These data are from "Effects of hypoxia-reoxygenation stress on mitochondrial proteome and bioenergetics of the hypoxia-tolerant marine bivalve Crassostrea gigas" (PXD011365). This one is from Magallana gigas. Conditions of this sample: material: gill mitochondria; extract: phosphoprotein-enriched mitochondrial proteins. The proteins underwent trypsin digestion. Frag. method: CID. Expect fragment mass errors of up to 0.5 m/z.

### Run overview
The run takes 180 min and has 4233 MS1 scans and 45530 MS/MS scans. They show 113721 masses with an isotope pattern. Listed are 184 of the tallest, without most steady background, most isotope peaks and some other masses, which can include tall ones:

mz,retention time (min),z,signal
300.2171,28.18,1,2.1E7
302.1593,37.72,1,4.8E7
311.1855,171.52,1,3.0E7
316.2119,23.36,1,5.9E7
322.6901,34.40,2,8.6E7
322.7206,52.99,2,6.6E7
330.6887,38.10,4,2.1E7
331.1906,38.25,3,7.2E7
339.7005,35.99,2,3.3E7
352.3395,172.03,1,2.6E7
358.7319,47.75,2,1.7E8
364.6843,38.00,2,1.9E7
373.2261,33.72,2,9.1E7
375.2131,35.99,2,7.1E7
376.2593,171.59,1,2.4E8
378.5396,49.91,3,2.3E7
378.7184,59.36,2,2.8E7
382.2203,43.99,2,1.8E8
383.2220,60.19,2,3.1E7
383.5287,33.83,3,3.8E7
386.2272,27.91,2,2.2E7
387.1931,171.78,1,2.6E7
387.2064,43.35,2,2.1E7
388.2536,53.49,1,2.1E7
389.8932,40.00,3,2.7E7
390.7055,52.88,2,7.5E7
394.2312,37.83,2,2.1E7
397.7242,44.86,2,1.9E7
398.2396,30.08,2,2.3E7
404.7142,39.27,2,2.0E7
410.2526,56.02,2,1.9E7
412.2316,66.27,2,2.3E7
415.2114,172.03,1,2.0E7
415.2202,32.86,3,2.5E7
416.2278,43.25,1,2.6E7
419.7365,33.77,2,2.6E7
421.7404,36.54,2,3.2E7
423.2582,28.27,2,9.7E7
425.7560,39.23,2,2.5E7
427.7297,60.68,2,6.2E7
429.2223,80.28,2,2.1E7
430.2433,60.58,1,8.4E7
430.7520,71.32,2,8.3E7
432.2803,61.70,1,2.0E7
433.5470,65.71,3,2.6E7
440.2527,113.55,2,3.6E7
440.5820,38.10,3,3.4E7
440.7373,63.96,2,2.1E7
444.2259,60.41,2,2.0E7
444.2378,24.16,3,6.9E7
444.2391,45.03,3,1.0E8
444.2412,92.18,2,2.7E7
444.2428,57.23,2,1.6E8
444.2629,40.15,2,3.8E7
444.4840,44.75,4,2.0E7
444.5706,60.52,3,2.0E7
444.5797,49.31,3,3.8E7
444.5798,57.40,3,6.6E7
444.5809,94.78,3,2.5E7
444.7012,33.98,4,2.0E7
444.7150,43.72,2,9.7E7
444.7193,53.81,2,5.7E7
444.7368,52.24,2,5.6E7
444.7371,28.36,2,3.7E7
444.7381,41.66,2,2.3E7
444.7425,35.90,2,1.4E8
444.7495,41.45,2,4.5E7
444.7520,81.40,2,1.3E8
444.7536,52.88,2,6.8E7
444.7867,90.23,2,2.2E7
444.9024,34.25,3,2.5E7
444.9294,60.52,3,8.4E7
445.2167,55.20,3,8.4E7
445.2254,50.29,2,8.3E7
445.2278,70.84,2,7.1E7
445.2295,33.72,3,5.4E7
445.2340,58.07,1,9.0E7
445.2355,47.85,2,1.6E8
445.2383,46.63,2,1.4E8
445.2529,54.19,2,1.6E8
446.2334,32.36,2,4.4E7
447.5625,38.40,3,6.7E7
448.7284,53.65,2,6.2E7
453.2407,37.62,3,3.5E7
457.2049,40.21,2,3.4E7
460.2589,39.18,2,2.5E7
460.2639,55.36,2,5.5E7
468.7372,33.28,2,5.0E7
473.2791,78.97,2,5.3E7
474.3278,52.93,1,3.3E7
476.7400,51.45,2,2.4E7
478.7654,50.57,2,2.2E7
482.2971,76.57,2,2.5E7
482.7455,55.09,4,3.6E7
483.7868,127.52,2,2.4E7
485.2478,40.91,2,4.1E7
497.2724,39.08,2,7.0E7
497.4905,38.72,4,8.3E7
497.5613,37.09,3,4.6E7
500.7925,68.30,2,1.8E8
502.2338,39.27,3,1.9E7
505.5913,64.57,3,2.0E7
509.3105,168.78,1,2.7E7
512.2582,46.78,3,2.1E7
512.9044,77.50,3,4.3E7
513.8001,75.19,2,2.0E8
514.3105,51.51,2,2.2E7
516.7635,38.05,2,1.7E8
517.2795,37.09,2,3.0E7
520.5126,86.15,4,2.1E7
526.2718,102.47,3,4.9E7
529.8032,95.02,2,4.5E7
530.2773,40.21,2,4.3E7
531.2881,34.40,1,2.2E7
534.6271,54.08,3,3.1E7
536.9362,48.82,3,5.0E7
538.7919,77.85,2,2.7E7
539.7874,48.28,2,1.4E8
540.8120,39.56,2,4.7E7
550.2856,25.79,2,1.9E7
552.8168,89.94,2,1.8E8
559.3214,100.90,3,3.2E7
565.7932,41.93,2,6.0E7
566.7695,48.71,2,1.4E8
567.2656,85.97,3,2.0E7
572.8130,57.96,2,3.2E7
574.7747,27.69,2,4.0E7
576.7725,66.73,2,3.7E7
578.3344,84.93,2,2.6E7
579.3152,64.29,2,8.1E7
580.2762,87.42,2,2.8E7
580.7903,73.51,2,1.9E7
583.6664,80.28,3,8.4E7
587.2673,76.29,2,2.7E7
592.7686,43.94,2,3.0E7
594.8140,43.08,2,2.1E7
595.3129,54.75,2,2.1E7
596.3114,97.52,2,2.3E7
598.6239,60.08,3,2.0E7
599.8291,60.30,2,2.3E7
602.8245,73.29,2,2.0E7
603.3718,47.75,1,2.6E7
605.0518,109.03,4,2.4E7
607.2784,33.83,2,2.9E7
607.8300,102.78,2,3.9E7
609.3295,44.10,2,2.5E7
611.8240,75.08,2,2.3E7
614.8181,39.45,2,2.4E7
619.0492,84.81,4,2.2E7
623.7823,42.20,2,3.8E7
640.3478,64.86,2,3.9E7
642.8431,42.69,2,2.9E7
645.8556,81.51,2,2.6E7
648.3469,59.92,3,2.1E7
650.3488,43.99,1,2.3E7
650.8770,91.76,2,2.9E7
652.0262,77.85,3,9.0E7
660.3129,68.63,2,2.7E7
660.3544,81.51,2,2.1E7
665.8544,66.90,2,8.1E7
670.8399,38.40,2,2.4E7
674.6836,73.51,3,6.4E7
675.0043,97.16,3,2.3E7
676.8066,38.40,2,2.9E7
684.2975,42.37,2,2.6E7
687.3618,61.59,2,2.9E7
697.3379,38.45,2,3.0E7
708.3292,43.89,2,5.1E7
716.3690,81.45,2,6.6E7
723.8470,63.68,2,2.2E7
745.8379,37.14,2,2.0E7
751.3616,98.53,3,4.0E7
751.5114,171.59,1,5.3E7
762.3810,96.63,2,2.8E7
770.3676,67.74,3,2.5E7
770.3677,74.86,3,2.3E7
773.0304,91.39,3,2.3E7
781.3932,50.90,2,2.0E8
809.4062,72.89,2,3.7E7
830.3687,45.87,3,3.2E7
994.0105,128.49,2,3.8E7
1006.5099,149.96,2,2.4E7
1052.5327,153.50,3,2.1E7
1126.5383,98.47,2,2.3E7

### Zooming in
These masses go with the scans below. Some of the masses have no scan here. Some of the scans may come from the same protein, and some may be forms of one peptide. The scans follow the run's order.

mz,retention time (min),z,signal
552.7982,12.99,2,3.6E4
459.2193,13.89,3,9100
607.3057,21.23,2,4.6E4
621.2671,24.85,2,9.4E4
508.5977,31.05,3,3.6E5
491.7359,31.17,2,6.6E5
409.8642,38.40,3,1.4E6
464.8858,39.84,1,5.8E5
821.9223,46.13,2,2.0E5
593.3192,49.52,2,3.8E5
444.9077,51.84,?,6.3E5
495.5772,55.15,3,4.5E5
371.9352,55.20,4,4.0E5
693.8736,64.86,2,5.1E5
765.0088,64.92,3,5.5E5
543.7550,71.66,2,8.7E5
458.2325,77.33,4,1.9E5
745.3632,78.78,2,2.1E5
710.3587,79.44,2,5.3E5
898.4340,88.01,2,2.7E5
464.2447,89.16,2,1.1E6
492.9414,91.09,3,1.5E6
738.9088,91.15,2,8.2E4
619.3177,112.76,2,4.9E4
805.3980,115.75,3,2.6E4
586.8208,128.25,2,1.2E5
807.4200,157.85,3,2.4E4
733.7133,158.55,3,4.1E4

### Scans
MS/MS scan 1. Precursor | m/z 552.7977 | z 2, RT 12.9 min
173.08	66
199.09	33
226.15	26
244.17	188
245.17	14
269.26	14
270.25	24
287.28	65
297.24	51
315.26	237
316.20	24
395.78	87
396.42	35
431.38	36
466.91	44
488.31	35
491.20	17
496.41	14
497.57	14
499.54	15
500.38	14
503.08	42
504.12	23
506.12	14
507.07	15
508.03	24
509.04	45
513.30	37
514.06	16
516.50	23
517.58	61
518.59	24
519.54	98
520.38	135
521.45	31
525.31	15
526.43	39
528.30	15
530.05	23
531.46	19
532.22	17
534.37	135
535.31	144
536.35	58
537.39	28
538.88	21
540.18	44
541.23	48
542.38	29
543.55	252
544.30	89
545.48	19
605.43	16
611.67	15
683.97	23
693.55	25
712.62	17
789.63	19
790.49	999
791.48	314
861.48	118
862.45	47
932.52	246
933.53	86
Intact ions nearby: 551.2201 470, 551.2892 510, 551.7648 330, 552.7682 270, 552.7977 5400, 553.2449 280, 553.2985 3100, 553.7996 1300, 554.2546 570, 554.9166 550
Explained peaks: 173.08 -> b2, 226.15 -> b3-H2O, 244.17 -> b3, 287.28 -> a4, 297.24 -> b4-H2O, 315.26 -> b4, 395.78 -> y8 2+, 431.38 -> y9 2+, 466.91 -> y10 2+, 519.54 -> y5, 693.55 -> y7, 790.49 -> y8, 791.48 -> y8 isotope, 861.48 -> y9, 862.45 -> y9 isotope, 932.52 -> y10, 933.53 -> y10 isotope
What it could be:
1) TAAAPSSTVATK | almost certain, 99%
From: Ribosomal protein L37 (CGI_10014579, K1PNZ8, Magallana gigas)

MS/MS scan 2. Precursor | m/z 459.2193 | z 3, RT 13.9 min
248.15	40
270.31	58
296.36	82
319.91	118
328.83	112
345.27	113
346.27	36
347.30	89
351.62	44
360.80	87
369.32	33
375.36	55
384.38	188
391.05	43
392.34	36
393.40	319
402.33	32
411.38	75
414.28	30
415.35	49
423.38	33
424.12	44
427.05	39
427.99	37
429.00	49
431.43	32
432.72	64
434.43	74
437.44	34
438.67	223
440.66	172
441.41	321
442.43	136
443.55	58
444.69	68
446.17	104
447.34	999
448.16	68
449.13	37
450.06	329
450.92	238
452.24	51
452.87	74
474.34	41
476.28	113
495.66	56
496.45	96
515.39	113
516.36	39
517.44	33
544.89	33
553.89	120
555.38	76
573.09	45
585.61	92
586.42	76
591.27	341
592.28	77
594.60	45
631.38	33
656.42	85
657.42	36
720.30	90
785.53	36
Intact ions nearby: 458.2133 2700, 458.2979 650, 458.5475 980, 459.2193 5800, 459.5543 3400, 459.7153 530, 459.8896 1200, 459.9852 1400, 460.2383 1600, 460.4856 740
Explained peaks: 270.31 -> b2, 296.36 -> y5 2+, 319.91 -> b6-H2O 2+, 328.83 -> b6 2+, 347.30 -> y3, 360.80 -> y6 2+, 384.38 -> b7-H2O 2+, 393.40 -> b7 2+, 476.28 -> y4, 496.45 -> y9-H2O 2+, 515.39 -> b9 2+, 553.89 -> y10 2+, 555.38 -> b5, 591.27 -> y5, 592.28 -> y5 isotope, 656.42 -> b6, 657.42 -> b6 isotope, 720.30 -> y6, 785.53 -> b7
What it could be:
1) LRPSTTEDEDRG | almost certain, 99%
From: a variant or close relative of FERM domain-containing protein 8 (CGI_10013978, K1QL55, Magallana gigas)

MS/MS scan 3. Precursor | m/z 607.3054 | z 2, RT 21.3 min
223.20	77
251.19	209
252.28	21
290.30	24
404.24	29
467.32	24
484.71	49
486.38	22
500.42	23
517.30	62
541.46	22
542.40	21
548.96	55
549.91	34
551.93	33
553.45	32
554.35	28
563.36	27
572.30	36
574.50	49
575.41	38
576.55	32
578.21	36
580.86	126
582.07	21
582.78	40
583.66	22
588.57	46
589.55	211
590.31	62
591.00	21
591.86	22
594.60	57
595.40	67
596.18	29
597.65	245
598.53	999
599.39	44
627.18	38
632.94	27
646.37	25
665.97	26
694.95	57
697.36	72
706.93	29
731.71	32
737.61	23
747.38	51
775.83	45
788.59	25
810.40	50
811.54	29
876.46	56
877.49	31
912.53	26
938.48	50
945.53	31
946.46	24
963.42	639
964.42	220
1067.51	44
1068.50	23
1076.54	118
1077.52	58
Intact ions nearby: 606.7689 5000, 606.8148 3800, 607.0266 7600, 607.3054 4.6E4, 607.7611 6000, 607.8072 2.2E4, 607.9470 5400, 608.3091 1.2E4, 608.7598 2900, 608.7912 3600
Explained peaks: 223.20 -> a2, 251.19 -> b2, 404.24 -> y3, 467.32 -> b4, 517.30 -> y4, 598.53 -> p-H2O 2+, 646.37 -> y5, 697.36 -> b6, 747.38 -> y6, 810.40 -> b7, 811.54 -> b7 isotope, 876.46 -> y7, 877.49 -> y7 isotope, 938.48 -> b8, 945.53 -> y8-H2O, 963.42 -> y8, 964.42 -> y8 isotope, 1067.51 -> b9, 1068.50 -> b9 isotope, 1076.54 -> y9, 1077.52 -> y9 isotope
What it could be:
1) HLSETEIQEK | almost certain, 99%
From: Nondiscriminating glutamyl-tRNA synthetase EARS2, mitochondrial (A0A8W8IT72, Magallana gigas)

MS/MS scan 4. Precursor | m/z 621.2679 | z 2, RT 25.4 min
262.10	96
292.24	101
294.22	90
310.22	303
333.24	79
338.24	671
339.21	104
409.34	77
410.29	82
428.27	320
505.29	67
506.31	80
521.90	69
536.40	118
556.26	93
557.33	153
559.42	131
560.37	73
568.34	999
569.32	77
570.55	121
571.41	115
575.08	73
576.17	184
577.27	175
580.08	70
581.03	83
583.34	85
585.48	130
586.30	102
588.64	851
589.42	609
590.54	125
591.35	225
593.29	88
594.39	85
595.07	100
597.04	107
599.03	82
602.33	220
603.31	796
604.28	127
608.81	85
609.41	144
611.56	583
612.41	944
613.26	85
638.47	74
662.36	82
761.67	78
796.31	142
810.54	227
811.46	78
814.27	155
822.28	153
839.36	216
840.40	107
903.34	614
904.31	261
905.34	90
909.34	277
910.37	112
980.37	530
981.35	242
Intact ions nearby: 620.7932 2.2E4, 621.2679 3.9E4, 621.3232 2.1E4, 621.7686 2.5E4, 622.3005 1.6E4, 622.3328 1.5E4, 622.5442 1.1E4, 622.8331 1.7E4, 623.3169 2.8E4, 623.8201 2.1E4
Explained peaks: 262.10 -> b2, 333.24 -> b3, 410.29 -> y4-H2O, 428.27 -> y4, 580.08 -> b5, 591.35 -> y5, 612.41 -> p-H2O 2+, 662.36 -> y6, 796.31 -> b7-H2O, 814.27 -> b7, 822.28 -> y7, 909.34 -> y8, 910.37 -> y8 isotope, 980.37 -> y9, 981.35 -> y9 isotope
What it could be:
1) TC[+57.0215]ASC[+57.0215]AYPSPK | almost certain, 99%
From: Ribosomal protein L37 (CGI_10014579, K1PNZ8, Magallana gigas)

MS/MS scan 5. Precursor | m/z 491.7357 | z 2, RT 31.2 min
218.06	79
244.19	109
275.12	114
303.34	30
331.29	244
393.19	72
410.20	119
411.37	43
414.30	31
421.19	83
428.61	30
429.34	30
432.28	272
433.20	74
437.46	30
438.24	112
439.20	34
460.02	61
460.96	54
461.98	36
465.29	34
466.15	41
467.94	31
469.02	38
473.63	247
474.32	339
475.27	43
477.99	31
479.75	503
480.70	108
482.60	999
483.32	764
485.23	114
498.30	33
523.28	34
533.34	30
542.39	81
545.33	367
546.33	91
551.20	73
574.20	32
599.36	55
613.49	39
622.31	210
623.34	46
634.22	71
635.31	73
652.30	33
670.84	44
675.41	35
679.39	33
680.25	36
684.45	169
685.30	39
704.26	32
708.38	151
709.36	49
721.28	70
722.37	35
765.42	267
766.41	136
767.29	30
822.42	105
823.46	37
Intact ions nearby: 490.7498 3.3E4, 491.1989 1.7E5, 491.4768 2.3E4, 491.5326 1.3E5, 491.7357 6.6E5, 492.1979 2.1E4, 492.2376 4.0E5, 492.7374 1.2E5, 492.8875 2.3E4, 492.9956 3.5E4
Explained peaks: 218.06 -> b2, 244.19 -> y2, 275.12 -> b3, 331.29 -> y3, 410.20 -> a4, 414.30 -> y4-H2O, 432.28 -> y4, 433.20 -> y4 isotope, 438.24 -> b4, 439.20 -> b4 isotope, 482.60 -> p-H2O 2+, 523.28 -> a5, 545.33 -> y5, 546.33 -> y5 isotope, 551.20 -> b5, 634.22 -> b6-H2O, 652.30 -> b6, 708.38 -> y6, 709.36 -> y6 isotope, 721.28 -> b7-H2O, 722.37 -> b7-H2O isotope, 765.42 -> y7, 766.41 -> y7 isotope, 822.42 -> y8, 823.46 -> y8 isotope
What it could be:
1) C[+57.0215]GGYLTSPK | almost certain, 99%
From: CUB domain-containing protein (A0A8W8LD51, Magallana gigas)

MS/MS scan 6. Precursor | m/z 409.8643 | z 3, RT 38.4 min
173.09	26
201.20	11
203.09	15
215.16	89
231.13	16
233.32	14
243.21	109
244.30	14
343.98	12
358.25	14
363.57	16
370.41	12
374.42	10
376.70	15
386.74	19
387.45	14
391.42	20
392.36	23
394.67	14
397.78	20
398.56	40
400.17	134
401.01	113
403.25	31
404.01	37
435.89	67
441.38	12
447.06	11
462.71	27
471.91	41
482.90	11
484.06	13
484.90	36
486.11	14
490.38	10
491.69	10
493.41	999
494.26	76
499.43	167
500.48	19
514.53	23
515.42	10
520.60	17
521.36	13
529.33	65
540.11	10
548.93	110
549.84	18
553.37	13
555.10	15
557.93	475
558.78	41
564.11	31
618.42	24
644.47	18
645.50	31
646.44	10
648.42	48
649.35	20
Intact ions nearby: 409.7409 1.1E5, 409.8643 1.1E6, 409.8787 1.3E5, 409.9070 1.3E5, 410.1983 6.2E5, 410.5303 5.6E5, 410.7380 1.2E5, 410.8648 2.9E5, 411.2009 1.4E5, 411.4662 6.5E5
Explained peaks: 215.16 -> a2, 243.21 -> b2, 400.17 -> y6 2+, 435.89 -> y7 2+, 462.71 -> b8 2+, 493.41 -> y8 2+, 548.93 -> y9-H2O 2+, 557.93 -> y9 2+
What it could be:
1) IEDALMNHER | almost certain, 99%
From: SH3 domain-containing protein (A0A8W8NMK0, Magallana gigas)

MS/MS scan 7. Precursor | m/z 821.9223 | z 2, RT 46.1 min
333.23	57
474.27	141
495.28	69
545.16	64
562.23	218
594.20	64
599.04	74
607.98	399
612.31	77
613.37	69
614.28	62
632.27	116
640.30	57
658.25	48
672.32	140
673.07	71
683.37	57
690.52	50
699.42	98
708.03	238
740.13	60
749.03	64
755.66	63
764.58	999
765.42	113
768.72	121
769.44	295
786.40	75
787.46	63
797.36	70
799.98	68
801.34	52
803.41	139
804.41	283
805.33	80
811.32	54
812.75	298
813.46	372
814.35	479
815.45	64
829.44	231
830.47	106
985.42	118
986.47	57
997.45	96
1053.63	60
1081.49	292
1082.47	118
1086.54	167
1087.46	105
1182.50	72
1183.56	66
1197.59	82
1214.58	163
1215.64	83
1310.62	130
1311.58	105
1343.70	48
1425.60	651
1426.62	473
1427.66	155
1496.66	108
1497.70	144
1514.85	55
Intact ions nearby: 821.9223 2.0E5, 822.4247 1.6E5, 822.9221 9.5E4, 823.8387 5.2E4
Explained peaks: 333.23 -> y3, 545.16 -> y5-NH3, 562.23 -> y5, 607.98 -> y12 2+, 640.30 -> b7-H2O, 672.32 -> y13 2+, 708.03 -> y14 2+, 764.58 -> y15 2+, 786.40 -> a8, 797.36 -> b8-NH3, 811.32 -> y8-H2O, 812.75 -> p-H2O 2+, 814.35 -> b8, 815.45 -> b8 isotope, 829.44 -> y8, 830.47 -> y8 isotope, 985.42 -> y9, 986.47 -> y9 isotope, 1081.49 -> b11, 1082.47 -> b11 isotope, 1086.54 -> y10, 1087.46 -> y10 isotope, 1182.50 -> b12, 1183.56 -> b12 isotope, 1197.59 -> y12-NH3, 1214.58 -> y12, 1215.64 -> y12 isotope, 1310.62 -> b13, 1311.58 -> b13 isotope, 1343.70 -> y13, 1425.60 -> b14, 1426.62 -> b14 isotope, 1496.66 -> b15
What it could be:
1) DLAEGATRPGITQDAK | almost certain, 99%
From: SH3 domain-containing protein (A0A8W8NMK0, Magallana gigas)

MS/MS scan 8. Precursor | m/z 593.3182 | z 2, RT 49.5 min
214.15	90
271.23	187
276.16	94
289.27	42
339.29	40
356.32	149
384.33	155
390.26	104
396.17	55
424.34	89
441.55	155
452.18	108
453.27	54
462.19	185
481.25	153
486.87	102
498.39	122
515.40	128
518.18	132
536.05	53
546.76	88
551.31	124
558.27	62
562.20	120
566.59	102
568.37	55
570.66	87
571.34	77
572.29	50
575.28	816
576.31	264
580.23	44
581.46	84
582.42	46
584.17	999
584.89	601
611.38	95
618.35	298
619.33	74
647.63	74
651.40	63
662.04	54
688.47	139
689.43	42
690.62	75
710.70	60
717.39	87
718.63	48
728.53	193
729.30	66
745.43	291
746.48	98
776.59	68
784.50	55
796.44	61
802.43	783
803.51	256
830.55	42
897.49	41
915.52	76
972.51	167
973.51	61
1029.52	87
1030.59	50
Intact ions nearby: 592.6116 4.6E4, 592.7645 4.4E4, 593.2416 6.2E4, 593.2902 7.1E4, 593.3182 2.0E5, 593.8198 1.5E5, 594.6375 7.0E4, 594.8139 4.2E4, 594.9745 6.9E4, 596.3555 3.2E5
Explained peaks: 214.15 -> b2, 271.23 -> b3, 289.27 -> y2, 356.32 -> a4, 384.33 -> b4, 390.26 -> y3, 486.87 -> y10 2+, 498.39 -> b6, 515.40 -> y11 2+, 518.18 -> y4, 558.27 -> y5-NH3, 575.28 -> y5, 576.31 -> y5 isotope, 584.17 -> p-H2O 2+, 611.38 -> b7, 688.47 -> y6, 689.43 -> y6 isotope, 745.43 -> y7, 746.48 -> y7 isotope, 784.50 -> y8-H2O, 796.44 -> b9, 802.43 -> y8, 803.51 -> y8 isotope, 915.52 -> y9, 972.51 -> y10, 973.51 -> y10 isotope, 1029.52 -> y11, 1030.59 -> y11 isotope
What it could be:
1) [+57.0215]-VGGLGGLGQTNR | highly likely, 90%
From: SH3 domain-containing protein (A0A8W8NMK0, Magallana gigas)

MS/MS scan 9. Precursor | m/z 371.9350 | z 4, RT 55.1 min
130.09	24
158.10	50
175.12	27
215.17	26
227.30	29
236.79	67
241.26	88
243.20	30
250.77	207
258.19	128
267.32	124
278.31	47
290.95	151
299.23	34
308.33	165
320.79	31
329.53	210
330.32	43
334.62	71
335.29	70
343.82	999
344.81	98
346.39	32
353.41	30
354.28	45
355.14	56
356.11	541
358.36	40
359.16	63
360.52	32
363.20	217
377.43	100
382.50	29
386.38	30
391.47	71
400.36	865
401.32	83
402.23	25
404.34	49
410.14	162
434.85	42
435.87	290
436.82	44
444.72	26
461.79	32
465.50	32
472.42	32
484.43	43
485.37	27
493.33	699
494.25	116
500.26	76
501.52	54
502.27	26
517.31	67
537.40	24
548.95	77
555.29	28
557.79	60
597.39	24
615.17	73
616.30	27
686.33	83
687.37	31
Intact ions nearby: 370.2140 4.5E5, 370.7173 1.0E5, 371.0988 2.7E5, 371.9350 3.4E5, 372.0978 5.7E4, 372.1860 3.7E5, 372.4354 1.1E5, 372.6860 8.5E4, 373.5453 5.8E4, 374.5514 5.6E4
Compared with scan 6, the neutral mass is about 257.14 Da heavier. The peaks in common include that scan's y7 2+, y8 2+ and y9 2+. Moved by the same mass: scan 6's b2 to 500.26 (b4 here).
Explained peaks: 158.10 -> y1-NH3, 175.12 -> y1, 250.77 -> b4 2+, 258.19 -> b2, 267.32 -> y6 3+, 290.95 -> y7 3+, 308.33 -> b5 2+, 329.53 -> y8 3+, 343.82 -> b6 2+, 400.36 -> y6 2+ or b7 2+, 410.14 -> y10 3+, 435.87 -> y7 2+, 493.33 -> y8 2+, 500.26 -> b4, 555.29 -> y4, 557.79 -> y9 2+, 686.33 -> y5 or b6
What it could be:
1) TRIEDALMNHER | highly likely, 90%
From: SH3 domain-containing protein (A0A8W8NMK0, Magallana gigas)

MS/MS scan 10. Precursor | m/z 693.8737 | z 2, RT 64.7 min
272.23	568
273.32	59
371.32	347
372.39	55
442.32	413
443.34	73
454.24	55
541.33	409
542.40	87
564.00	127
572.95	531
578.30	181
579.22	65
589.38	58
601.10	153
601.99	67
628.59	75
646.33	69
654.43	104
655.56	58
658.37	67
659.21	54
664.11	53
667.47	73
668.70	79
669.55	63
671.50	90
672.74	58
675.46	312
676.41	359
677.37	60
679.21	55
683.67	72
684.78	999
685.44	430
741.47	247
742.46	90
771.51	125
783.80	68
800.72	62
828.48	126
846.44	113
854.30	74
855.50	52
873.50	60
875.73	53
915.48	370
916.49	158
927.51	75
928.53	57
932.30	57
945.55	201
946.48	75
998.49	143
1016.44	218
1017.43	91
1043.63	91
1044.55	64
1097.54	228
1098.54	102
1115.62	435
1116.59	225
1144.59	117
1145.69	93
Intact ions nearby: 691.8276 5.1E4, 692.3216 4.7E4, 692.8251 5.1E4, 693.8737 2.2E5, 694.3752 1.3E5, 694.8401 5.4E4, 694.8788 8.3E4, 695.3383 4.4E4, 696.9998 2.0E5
Explained peaks: 272.23 -> y2, 371.32 -> y3, 372.39 -> y3 isotope, 442.32 -> y4, 443.34 -> y4 isotope, 454.24 -> b4-H2O, 541.33 -> y5, 542.40 -> y5 isotope, 564.00 -> y10-H2O 2+, 572.95 -> y10 2+, 646.33 -> b5, 654.43 -> y6, 655.56 -> y6 isotope, 684.78 -> p-H2O 2+, 741.47 -> y7, 742.46 -> y7 isotope, 828.48 -> b7-H2O, 846.44 -> b7, 915.48 -> y8, 916.49 -> y8 isotope, 927.51 -> b8-H2O, 945.55 -> b8, 946.48 -> b8 isotope, 998.49 -> b9-H2O, 1016.44 -> b9, 1017.43 -> b9 isotope, 1043.63 -> y9, 1044.55 -> y9 isotope, 1097.54 -> b10-H2O, 1115.62 -> b10, 1116.59 -> b10 isotope, 1144.59 -> y10, 1145.69 -> y10 isotope
What it could be:
1) IETQC[+71.0371]SIVAVPR | highly likely, 90%
From: CUB domain-containing protein (A0A8W8LD51, Magallana gigas)

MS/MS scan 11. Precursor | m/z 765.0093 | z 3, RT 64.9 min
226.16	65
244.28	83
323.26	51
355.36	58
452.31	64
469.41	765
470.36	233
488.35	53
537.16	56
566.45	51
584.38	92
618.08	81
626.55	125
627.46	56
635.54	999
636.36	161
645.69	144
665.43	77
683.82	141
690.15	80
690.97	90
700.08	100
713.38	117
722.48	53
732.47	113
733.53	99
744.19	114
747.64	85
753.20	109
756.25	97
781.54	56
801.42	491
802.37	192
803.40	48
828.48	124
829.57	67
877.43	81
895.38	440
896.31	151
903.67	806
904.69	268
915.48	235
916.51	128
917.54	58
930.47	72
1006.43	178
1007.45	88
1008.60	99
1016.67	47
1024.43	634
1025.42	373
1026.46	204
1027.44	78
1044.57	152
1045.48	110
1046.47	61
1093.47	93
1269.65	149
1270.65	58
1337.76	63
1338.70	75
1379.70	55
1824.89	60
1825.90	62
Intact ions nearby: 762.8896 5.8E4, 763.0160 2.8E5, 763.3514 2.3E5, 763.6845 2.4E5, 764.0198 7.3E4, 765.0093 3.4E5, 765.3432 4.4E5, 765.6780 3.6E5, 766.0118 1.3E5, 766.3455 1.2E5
Explained peaks: 226.16 -> y2-H2O, 244.28 -> y2, 355.36 -> y3-NH3, 452.31 -> y4-NH3, 469.41 -> y4, 470.36 -> y4 isotope, 488.35 -> b4, 566.45 -> y5-H2O, 584.38 -> y5, 626.55 -> y11-H2O 2+, 635.54 -> y11 2+, 645.69 -> y16 3+, 683.82 -> y17 3+, 690.15 -> b11 2+, 690.97 -> y12-H2O 2+, 700.08 -> y12 2+, 713.38 -> y6, 732.47 -> b6, 781.54 -> y13 2+, 828.48 -> y7, 829.57 -> y7 isotope, 877.43 -> b7-H2O, 895.38 -> b7, 896.31 -> b7 isotope, 903.67 -> y15 2+, 915.48 -> y8, 916.51 -> y8 isotope, 1006.43 -> b8-H2O, 1024.43 -> b8, 1025.42 -> b8 isotope, 1044.57 -> y9, 1045.48 -> y9 isotope, 1269.65 -> y11, 1270.65 -> y11 isotope, 1824.89 -> b15, 1825.90 -> b15 isotope
What it could be:
1) [+42.0106]-SDDKPFYEPQESDEDPKPK | almost certain, 99%
From: Chloride intracellular channel exc-4 (CGI_10017823, K1R973, Magallana gigas)

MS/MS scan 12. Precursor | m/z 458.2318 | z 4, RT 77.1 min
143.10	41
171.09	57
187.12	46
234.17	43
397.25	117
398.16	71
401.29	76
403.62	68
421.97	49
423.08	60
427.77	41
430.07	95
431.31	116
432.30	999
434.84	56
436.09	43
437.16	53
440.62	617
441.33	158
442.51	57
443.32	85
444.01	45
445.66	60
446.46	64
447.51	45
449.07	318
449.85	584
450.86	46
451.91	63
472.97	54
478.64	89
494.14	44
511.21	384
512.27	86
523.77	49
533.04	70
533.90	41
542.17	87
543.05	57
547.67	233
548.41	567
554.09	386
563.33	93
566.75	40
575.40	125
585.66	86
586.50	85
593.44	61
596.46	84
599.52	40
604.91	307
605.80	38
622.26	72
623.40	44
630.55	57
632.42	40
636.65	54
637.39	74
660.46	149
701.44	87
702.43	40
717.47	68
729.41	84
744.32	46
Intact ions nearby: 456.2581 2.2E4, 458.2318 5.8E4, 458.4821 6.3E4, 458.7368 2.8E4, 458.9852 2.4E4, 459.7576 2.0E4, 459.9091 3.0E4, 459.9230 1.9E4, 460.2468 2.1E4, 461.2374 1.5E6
Explained peaks: none made
What it could be: none found

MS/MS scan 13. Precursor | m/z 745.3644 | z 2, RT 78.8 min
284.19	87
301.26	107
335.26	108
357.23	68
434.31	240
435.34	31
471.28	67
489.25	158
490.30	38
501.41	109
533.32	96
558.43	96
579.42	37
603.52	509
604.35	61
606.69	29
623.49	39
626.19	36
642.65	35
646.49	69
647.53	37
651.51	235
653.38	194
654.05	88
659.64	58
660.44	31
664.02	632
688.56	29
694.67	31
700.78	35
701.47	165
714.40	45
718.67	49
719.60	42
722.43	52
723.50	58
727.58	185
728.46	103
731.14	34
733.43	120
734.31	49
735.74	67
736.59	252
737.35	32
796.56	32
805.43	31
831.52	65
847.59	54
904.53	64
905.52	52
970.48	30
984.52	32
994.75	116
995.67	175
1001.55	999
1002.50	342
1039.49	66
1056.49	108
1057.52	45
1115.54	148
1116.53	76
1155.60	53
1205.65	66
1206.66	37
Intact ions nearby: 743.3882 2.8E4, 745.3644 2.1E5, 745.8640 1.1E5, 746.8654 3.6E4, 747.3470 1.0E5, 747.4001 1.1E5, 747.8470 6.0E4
Explained peaks: 335.26 -> y2, 357.23 -> b3-H2O, 434.31 -> y3, 435.34 -> y3 isotope, 471.28 -> b4-H2O, 489.25 -> b4, 490.30 -> b4 isotope, 501.41 -> y9 2+, 533.32 -> y4, 558.43 -> y10 2+ or a5, 626.19 -> b6-NH3, 646.49 -> y5, 647.53 -> y5 isotope, 651.51 -> y11 2+, 733.43 -> y6, 734.31 -> y6 isotope, 736.59 -> p-H2O 2+, 847.59 -> y7, 904.53 -> y8, 984.52 -> y9-NH3, 1001.55 -> y9, 1002.50 -> y9 isotope, 1039.49 -> b10-NH3, 1056.49 -> b10, 1057.52 -> b10 isotope, 1115.54 -> y10, 1116.53 -> y10 isotope, 1155.60 -> b11
What it could be:
1) TSWNPGNSLVVC[+57.0215]R | almost certain, 99%
From: Deleted in malignant brain tumors 1 protein (A0A8W8NNA0, Magallana gigas)

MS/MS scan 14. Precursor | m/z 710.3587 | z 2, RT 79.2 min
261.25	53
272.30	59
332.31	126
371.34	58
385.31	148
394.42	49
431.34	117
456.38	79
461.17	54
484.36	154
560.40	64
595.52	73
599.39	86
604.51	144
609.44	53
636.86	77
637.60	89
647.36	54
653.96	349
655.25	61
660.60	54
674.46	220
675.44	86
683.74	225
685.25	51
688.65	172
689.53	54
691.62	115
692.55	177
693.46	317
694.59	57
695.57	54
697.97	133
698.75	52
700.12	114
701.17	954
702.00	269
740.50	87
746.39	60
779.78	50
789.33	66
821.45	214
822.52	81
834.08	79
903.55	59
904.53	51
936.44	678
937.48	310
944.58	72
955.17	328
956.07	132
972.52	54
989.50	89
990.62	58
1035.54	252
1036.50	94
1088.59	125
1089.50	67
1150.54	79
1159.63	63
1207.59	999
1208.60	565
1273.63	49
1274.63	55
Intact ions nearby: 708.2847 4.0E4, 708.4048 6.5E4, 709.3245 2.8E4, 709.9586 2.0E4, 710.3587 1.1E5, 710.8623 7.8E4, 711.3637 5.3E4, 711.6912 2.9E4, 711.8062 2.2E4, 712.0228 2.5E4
Explained peaks: 261.25 -> y2, 332.31 -> y3, 385.31 -> b4, 431.34 -> y4, 456.38 -> a5, 484.36 -> b5, 560.40 -> y5, 599.39 -> b6, 604.51 -> y11 2+, 653.96 -> y12 2+, 674.46 -> y6, 675.44 -> y6 isotope, 701.17 -> p-H2O 2+, 746.39 -> b7, 821.45 -> y7, 822.52 -> y7 isotope, 936.44 -> y8, 937.48 -> y8 isotope, 972.52 -> b9-NH3, 989.50 -> b9, 990.62 -> b9 isotope, 1035.54 -> y9, 1036.50 -> y9 isotope, 1088.59 -> b10, 1089.50 -> b10 isotope, 1150.54 -> y10, 1159.63 -> b11, 1207.59 -> y11, 1208.60 -> y11 isotope, 1273.63 -> b12
What it could be:
1) IVGDVDFNEVANK | almost certain, 99%
From: methenyltetrahydrofolate cyclohydrolase (A0A8W8IQG9, Magallana gigas)

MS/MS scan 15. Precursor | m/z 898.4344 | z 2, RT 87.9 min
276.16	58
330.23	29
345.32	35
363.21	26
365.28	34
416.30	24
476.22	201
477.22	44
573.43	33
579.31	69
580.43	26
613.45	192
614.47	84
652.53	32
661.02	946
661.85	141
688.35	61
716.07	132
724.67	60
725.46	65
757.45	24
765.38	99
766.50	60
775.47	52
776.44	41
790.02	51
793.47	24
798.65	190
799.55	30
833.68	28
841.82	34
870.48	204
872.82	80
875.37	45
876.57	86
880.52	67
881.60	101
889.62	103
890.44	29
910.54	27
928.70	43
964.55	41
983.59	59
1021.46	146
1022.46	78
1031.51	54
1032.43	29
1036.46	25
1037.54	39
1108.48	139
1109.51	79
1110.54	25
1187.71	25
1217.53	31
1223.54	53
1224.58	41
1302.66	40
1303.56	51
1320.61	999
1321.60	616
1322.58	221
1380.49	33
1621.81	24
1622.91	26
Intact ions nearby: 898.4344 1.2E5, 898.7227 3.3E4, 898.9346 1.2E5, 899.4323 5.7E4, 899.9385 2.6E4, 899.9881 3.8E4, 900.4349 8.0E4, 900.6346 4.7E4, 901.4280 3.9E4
Explained peaks: none made
What it could be: unidentified

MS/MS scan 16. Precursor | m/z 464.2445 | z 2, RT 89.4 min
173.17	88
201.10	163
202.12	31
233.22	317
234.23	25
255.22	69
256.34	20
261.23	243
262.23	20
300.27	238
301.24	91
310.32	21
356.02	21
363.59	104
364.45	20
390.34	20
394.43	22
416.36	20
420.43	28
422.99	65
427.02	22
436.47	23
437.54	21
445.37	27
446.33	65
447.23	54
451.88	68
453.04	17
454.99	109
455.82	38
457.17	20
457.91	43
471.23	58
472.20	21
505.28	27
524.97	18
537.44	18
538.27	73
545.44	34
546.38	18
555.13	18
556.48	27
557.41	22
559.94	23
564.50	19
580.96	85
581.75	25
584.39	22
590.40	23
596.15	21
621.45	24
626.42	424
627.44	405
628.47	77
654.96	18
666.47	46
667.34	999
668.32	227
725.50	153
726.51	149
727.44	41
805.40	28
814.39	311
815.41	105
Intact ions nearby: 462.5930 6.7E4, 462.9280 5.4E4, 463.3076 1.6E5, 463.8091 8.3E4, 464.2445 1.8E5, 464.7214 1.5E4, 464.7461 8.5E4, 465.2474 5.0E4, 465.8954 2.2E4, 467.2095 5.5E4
Explained peaks: 233.22 -> a2, 261.23 -> b2, 454.99 -> p-H2O 2+, 505.28 -> b4, 538.27 -> y4, 667.34 -> y5, 668.32 -> y5 isotope, 814.39 -> y6, 815.41 -> y6 isotope
What it could be:
1) IFEDLYK | highly likely, 95%
From: Chloride intracellular channel exc-4 (CGI_10017823, K1R973, Magallana gigas)

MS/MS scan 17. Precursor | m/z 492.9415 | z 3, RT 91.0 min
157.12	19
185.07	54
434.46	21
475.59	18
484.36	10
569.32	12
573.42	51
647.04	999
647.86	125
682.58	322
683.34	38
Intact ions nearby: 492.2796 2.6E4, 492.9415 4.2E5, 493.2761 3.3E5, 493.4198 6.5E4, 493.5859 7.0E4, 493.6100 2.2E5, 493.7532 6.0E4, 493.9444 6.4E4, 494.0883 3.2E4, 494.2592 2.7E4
Explained peaks: 185.07 -> b2, 434.46 -> y8 2+, 569.32 -> y5, 573.42 -> y10 2+, 647.04 -> y11 2+, 682.58 -> y12 2+
What it could be:
1) IAFYDGLKPLPDK | highly likely, 90%
From: CUB domain-containing protein (A0A8W8LD51, Magallana gigas)

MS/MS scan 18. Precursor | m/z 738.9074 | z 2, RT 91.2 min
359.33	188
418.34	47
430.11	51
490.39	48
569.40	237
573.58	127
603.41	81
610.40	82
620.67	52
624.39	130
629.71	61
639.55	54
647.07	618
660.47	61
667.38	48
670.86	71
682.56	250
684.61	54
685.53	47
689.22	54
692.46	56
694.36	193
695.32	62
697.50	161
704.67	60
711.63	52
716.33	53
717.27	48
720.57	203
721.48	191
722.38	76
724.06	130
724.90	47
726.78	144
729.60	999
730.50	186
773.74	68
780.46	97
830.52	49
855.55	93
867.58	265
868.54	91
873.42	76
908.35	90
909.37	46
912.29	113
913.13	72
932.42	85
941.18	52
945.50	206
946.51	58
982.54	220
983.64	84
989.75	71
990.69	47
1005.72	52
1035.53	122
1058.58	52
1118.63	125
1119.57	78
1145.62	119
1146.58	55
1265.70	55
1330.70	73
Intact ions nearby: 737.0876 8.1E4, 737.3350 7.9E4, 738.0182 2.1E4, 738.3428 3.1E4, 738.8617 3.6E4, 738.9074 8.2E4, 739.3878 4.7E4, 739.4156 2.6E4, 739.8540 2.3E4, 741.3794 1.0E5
Same neutral mass as scan 17, at another charge and at about the same time. Shared peaks include scan 17's y5, y10 2+, y11 2+ and y12 2+.
Explained peaks: 359.33 -> y3, 569.40 -> y5, 573.58 -> y10 2+, 610.40 -> b5, 647.07 -> y11 2+, 667.38 -> b6, 682.56 -> y12 2+, 697.50 -> y6, 729.60 -> p-H2O 2+, 780.46 -> b7, 867.58 -> y8, 868.54 -> y8 isotope, 982.54 -> y9, 983.64 -> y9 isotope, 1005.72 -> b9, 1118.63 -> b10, 1119.57 -> b10 isotope, 1145.62 -> y10, 1146.58 -> y10 isotope, 1330.70 -> b12
What it could be:
1) IAFYDGLKPLPDK | almost certain, 99%
From: CUB domain-containing protein (A0A8W8LD51, Magallana gigas)

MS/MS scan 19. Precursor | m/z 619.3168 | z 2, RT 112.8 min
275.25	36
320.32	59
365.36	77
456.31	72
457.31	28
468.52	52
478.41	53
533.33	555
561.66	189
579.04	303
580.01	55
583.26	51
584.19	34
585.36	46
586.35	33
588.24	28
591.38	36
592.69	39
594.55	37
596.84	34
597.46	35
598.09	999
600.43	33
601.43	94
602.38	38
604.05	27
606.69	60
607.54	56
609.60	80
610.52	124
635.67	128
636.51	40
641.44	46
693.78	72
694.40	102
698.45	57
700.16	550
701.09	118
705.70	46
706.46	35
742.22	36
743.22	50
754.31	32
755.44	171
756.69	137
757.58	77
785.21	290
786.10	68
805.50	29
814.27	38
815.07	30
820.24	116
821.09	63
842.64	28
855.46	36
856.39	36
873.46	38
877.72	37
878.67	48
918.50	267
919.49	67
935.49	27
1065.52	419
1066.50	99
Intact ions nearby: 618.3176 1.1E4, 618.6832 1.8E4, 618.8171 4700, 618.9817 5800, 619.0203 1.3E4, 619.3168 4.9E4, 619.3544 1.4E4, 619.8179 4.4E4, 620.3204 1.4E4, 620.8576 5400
Explained peaks: 320.32 -> b3, 365.36 -> y3, 478.41 -> y4, 533.33 -> y8 2+, 597.46 -> b5, 610.52 -> p-H2O 2+, 641.44 -> y5, 755.44 -> y6, 855.46 -> b7-H2O, 856.39 -> b7-NH3, 873.46 -> b7, 918.50 -> y7, 919.49 -> y7 isotope, 1065.52 -> y8, 1066.50 -> y8 isotope
What it could be:
1) TAFYNYLFAK | almost certain, 99%
From: Nondiscriminating glutamyl-tRNA synthetase EARS2, mitochondrial (A0A8W8IT72, Magallana gigas)

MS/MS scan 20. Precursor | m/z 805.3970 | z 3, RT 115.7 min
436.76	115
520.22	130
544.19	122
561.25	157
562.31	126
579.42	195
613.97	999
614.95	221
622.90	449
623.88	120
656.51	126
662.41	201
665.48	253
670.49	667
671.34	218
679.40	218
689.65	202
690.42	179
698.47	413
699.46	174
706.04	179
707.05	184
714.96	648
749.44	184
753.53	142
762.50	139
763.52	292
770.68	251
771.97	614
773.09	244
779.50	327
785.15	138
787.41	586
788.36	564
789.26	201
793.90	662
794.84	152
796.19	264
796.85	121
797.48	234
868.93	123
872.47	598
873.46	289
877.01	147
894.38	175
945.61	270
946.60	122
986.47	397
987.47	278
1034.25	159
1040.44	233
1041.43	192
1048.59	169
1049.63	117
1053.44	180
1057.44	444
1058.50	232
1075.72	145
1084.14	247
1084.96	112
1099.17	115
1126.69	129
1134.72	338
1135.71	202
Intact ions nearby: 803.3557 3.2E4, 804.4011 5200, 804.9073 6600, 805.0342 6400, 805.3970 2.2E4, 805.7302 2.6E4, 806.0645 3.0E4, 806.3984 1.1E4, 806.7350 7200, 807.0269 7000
Explained peaks: 544.19 -> y5-NH3, 561.25 -> y5, 579.42 -> b10 2+, 622.90 -> b11 2+, 662.41 -> y6, 670.49 -> b12-H2O 2+, 679.40 -> b12 2+, 714.96 -> b13 2+, 771.97 -> b14 2+, 872.47 -> y8, 873.46 -> y8 isotope, 877.01 -> b16 2+, 986.47 -> y9, 987.47 -> y9 isotope, 1048.59 -> b19 2+, 1057.44 -> y10, 1084.14 -> b20 2+, 1134.72 -> b21 2+
What it could be:
1) [+57.0215]-SGPSDMHIFQSIANPLTNQATK | about even, 50%
2) anything else | about even, 50%
From: SH3 domain-containing protein (A0A8W8NMK0, Magallana gigas), if the peptide is right

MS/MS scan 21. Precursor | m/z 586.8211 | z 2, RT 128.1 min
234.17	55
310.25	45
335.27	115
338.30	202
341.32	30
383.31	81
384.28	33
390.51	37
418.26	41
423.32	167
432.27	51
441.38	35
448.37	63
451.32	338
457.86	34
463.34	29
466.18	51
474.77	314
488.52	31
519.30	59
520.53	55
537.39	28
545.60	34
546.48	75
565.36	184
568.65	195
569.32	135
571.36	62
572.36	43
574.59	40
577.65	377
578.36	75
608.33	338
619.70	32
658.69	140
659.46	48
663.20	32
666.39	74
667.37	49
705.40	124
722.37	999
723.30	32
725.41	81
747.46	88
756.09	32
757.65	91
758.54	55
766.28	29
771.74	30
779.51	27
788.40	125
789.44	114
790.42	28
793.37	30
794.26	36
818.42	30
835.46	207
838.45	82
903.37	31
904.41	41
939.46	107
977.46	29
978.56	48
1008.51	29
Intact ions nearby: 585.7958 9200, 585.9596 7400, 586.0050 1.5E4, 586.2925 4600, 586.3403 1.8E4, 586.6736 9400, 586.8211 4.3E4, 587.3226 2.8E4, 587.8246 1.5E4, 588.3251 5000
Explained peaks: 234.17 -> y2, 310.25 -> a3, 335.27 -> y3, 338.30 -> b3, 418.26 -> y7 2+, 423.32 -> a4, 448.37 -> y4, 451.32 -> b4, 474.77 -> y8 2+, 537.39 -> a5, 565.36 -> b5, 577.65 -> p-H2O 2+, 608.33 -> y5, 705.40 -> y6-NH3, 722.37 -> y6, 723.30 -> y6 isotope, 725.41 -> b6, 818.42 -> y7-NH3, 835.46 -> y7, 838.45 -> b7, 939.46 -> b8, 1008.51 -> b9-H2O
What it could be:
1) [-17.0265]-QLLLNC[+57.0215]LTSK | almost certain, 99%
From: SH3 domain-containing protein (A0A8W8NMK0, Magallana gigas)

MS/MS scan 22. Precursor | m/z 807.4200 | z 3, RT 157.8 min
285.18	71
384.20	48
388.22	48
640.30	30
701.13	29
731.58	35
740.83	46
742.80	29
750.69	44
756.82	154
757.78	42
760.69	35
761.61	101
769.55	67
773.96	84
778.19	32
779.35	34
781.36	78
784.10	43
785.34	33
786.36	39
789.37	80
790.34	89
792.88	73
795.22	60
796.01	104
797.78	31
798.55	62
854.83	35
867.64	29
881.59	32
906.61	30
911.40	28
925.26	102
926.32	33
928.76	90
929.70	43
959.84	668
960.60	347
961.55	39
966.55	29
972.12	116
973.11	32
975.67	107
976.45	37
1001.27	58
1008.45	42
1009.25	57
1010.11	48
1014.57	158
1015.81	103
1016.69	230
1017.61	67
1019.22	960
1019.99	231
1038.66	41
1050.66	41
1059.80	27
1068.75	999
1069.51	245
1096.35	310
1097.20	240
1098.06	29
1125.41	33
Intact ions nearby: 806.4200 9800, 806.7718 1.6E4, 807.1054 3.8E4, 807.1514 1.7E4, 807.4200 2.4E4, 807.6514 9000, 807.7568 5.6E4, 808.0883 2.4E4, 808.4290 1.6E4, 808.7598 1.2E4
Explained peaks: 285.18 -> b3, 384.20 -> b4, 867.64 -> y15 2+, 911.40 -> b9-H2O, 925.26 -> y16 2+, 959.84 -> b18-H2O 2+, 975.67 -> y17 2+, 1019.22 -> y18 2+, 1068.75 -> y19 2+
What it could be:
1) NGLVSTDEITTTVESLIYHSIK | highly likely, 90%
From: Receptor ligand binding region domain-containing protein (A0A8W8KEE2, Magallana gigas)

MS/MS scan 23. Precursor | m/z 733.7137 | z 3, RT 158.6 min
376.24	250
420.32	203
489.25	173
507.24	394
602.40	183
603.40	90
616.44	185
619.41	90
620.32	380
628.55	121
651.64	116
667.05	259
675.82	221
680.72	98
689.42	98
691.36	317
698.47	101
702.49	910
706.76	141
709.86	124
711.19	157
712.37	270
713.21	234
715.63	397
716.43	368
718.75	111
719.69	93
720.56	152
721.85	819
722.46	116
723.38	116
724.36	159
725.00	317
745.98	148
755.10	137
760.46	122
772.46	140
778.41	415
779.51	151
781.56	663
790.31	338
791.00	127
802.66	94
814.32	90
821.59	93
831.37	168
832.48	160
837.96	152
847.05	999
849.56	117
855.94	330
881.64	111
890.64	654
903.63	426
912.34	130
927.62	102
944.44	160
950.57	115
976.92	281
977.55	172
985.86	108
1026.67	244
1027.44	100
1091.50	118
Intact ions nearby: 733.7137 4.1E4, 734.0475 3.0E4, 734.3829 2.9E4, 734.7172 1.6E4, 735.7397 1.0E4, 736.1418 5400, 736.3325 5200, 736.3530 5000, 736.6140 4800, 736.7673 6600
Explained peaks: 376.24 -> b3, 420.32 -> y4, 489.25 -> b4, 507.24 -> y5, 602.40 -> b5 or y6-H2O, 620.32 -> y6, 628.55 -> y13 2+, 667.05 -> b12-H2O 2+, 675.82 -> b12 2+ or y14-H2O 2+, 691.36 -> y7, 702.49 -> b13-H2O 2+, 712.37 -> b6-H2O, 755.10 -> b14 2+, 778.41 -> y8, 779.51 -> y8 isotope, 781.56 -> b15-H2O 2+, 790.31 -> b15 2+, 831.37 -> b7 or y9-H2O, 847.05 -> b16 2+, 849.56 -> y9, 855.94 -> y17 2+, 881.64 -> b17-H2O 2+, 890.64 -> b17 2+, 944.44 -> b8, 950.57 -> y10, 1091.50 -> y12-NH3 or b9
What it could be:
1) NNFILQTLFSATASALSDGTK | almost certain, 99%
From: Receptor ligand binding region domain-containing protein (A0A8W8KEE2, Magallana gigas)

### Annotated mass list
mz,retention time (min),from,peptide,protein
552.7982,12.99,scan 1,TAAAPSSTVATK,Ribosomal protein L37 (K1PNZ8)
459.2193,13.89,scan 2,LRPSTTEDEDRG,a variant or close relative of FERM domain-containing protein 8 (K1QL55)
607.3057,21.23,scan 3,HLSETEIQEK,"Nondiscriminating glutamyl-tRNA synthetase EARS2, mitochondrial (A0A8W8IT72)"
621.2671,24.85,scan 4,TC[+57.0215]ASC[+57.0215]AYPSPK,Ribosomal protein L37 (K1PNZ8)
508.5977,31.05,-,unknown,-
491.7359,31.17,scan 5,C[+57.0215]GGYLTSPK,CUB domain-containing protein (A0A8W8LD51)
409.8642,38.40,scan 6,IEDALMNHER,SH3 domain-containing protein (A0A8W8NMK0)
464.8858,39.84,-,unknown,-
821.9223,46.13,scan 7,DLAEGATRPGITQDAK,SH3 domain-containing protein (A0A8W8NMK0)
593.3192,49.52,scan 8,[+57.0215]-VGGLGGLGQTNR,SH3 domain-containing protein (A0A8W8NMK0)
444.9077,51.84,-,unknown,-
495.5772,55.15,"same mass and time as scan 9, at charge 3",TRIEDALMNHER,SH3 domain-containing protein (A0A8W8NMK0)
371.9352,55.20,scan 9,TRIEDALMNHER,SH3 domain-containing protein (A0A8W8NMK0)
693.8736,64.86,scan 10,IETQC[+71.0371]SIVAVPR,CUB domain-containing protein (A0A8W8LD51)
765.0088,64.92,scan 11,[+42.0106]-SDDKPFYEPQESDEDPKPK,Chloride intracellular channel exc-4 (K1R973)
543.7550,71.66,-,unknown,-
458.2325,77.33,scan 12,unknown,-
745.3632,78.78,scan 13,TSWNPGNSLVVC[+57.0215]R,Deleted in malignant brain tumors 1 protein (A0A8W8NNA0)
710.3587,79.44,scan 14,IVGDVDFNEVANK,methenyltetrahydrofolate cyclohydrolase (A0A8W8IQG9)
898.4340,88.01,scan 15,unknown,-
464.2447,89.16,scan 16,IFEDLYK,Chloride intracellular channel exc-4 (K1R973)
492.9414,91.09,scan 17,IAFYDGLKPLPDK,CUB domain-containing protein (A0A8W8LD51)
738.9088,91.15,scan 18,IAFYDGLKPLPDK,CUB domain-containing protein (A0A8W8LD51)
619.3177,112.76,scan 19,TAFYNYLFAK,"Nondiscriminating glutamyl-tRNA synthetase EARS2, mitochondrial (A0A8W8IT72)"
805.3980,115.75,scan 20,[+57.0215]-SGPSDMHIFQSIANPLTNQATK (uncertain),"SH3 domain-containing protein (A0A8W8NMK0), if the peptide is right"
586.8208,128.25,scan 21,[-17.0265]-QLLLNC[+57.0215]LTSK,SH3 domain-containing protein (A0A8W8NMK0)
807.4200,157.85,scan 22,NGLVSTDEITTTVESLIYHSIK,Receptor ligand binding region domain-containing protein (A0A8W8KEE2)
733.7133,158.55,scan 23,NNFILQTLFSATASALSDGTK,Receptor ligand binding region domain-containing protein (A0A8W8KEE2)

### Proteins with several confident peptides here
- Scans 1 and 4: 2 peptides of Ribosomal protein L37 (CGI_10014579, K1PNZ8, Magallana gigas). These scans cover residues 33-43 and 90-101 of its 101 residues.
- Scans 3 and 19: 2 peptides of Nondiscriminating glutamyl-tRNA synthetase EARS2, mitochondrial (A0A8W8IT72, Magallana gigas). These scans cover residues 51-60 and 164-173 of its 537 residues.
- Scans 5, 10, 17 and 18: 3 peptides of CUB domain-containing protein (A0A8W8LD51, Magallana gigas). These scans cover residues 32-44, 107-118 and 322-330 of its 516 residues.
- Scans 6, 7, 8, 9 and 21: 5 peptides of SH3 domain-containing protein (A0A8W8NMK0, Magallana gigas). These scans cover residues 286-297, 432-457 and 512-523 of its 1032 residues. Scan 20 may belong here too.
- Scans 11 and 16: 2 peptides of Chloride intracellular channel exc-4 (CGI_10017823, K1R973, Magallana gigas). These scans cover residues 2-20 and 136-142 of its 292 residues.
- Scans 22 and 23: 2 peptides of Receptor ligand binding region domain-containing protein (A0A8W8KEE2, Magallana gigas). These scans cover residues 139-159 and 227-248 of its 1132 residues.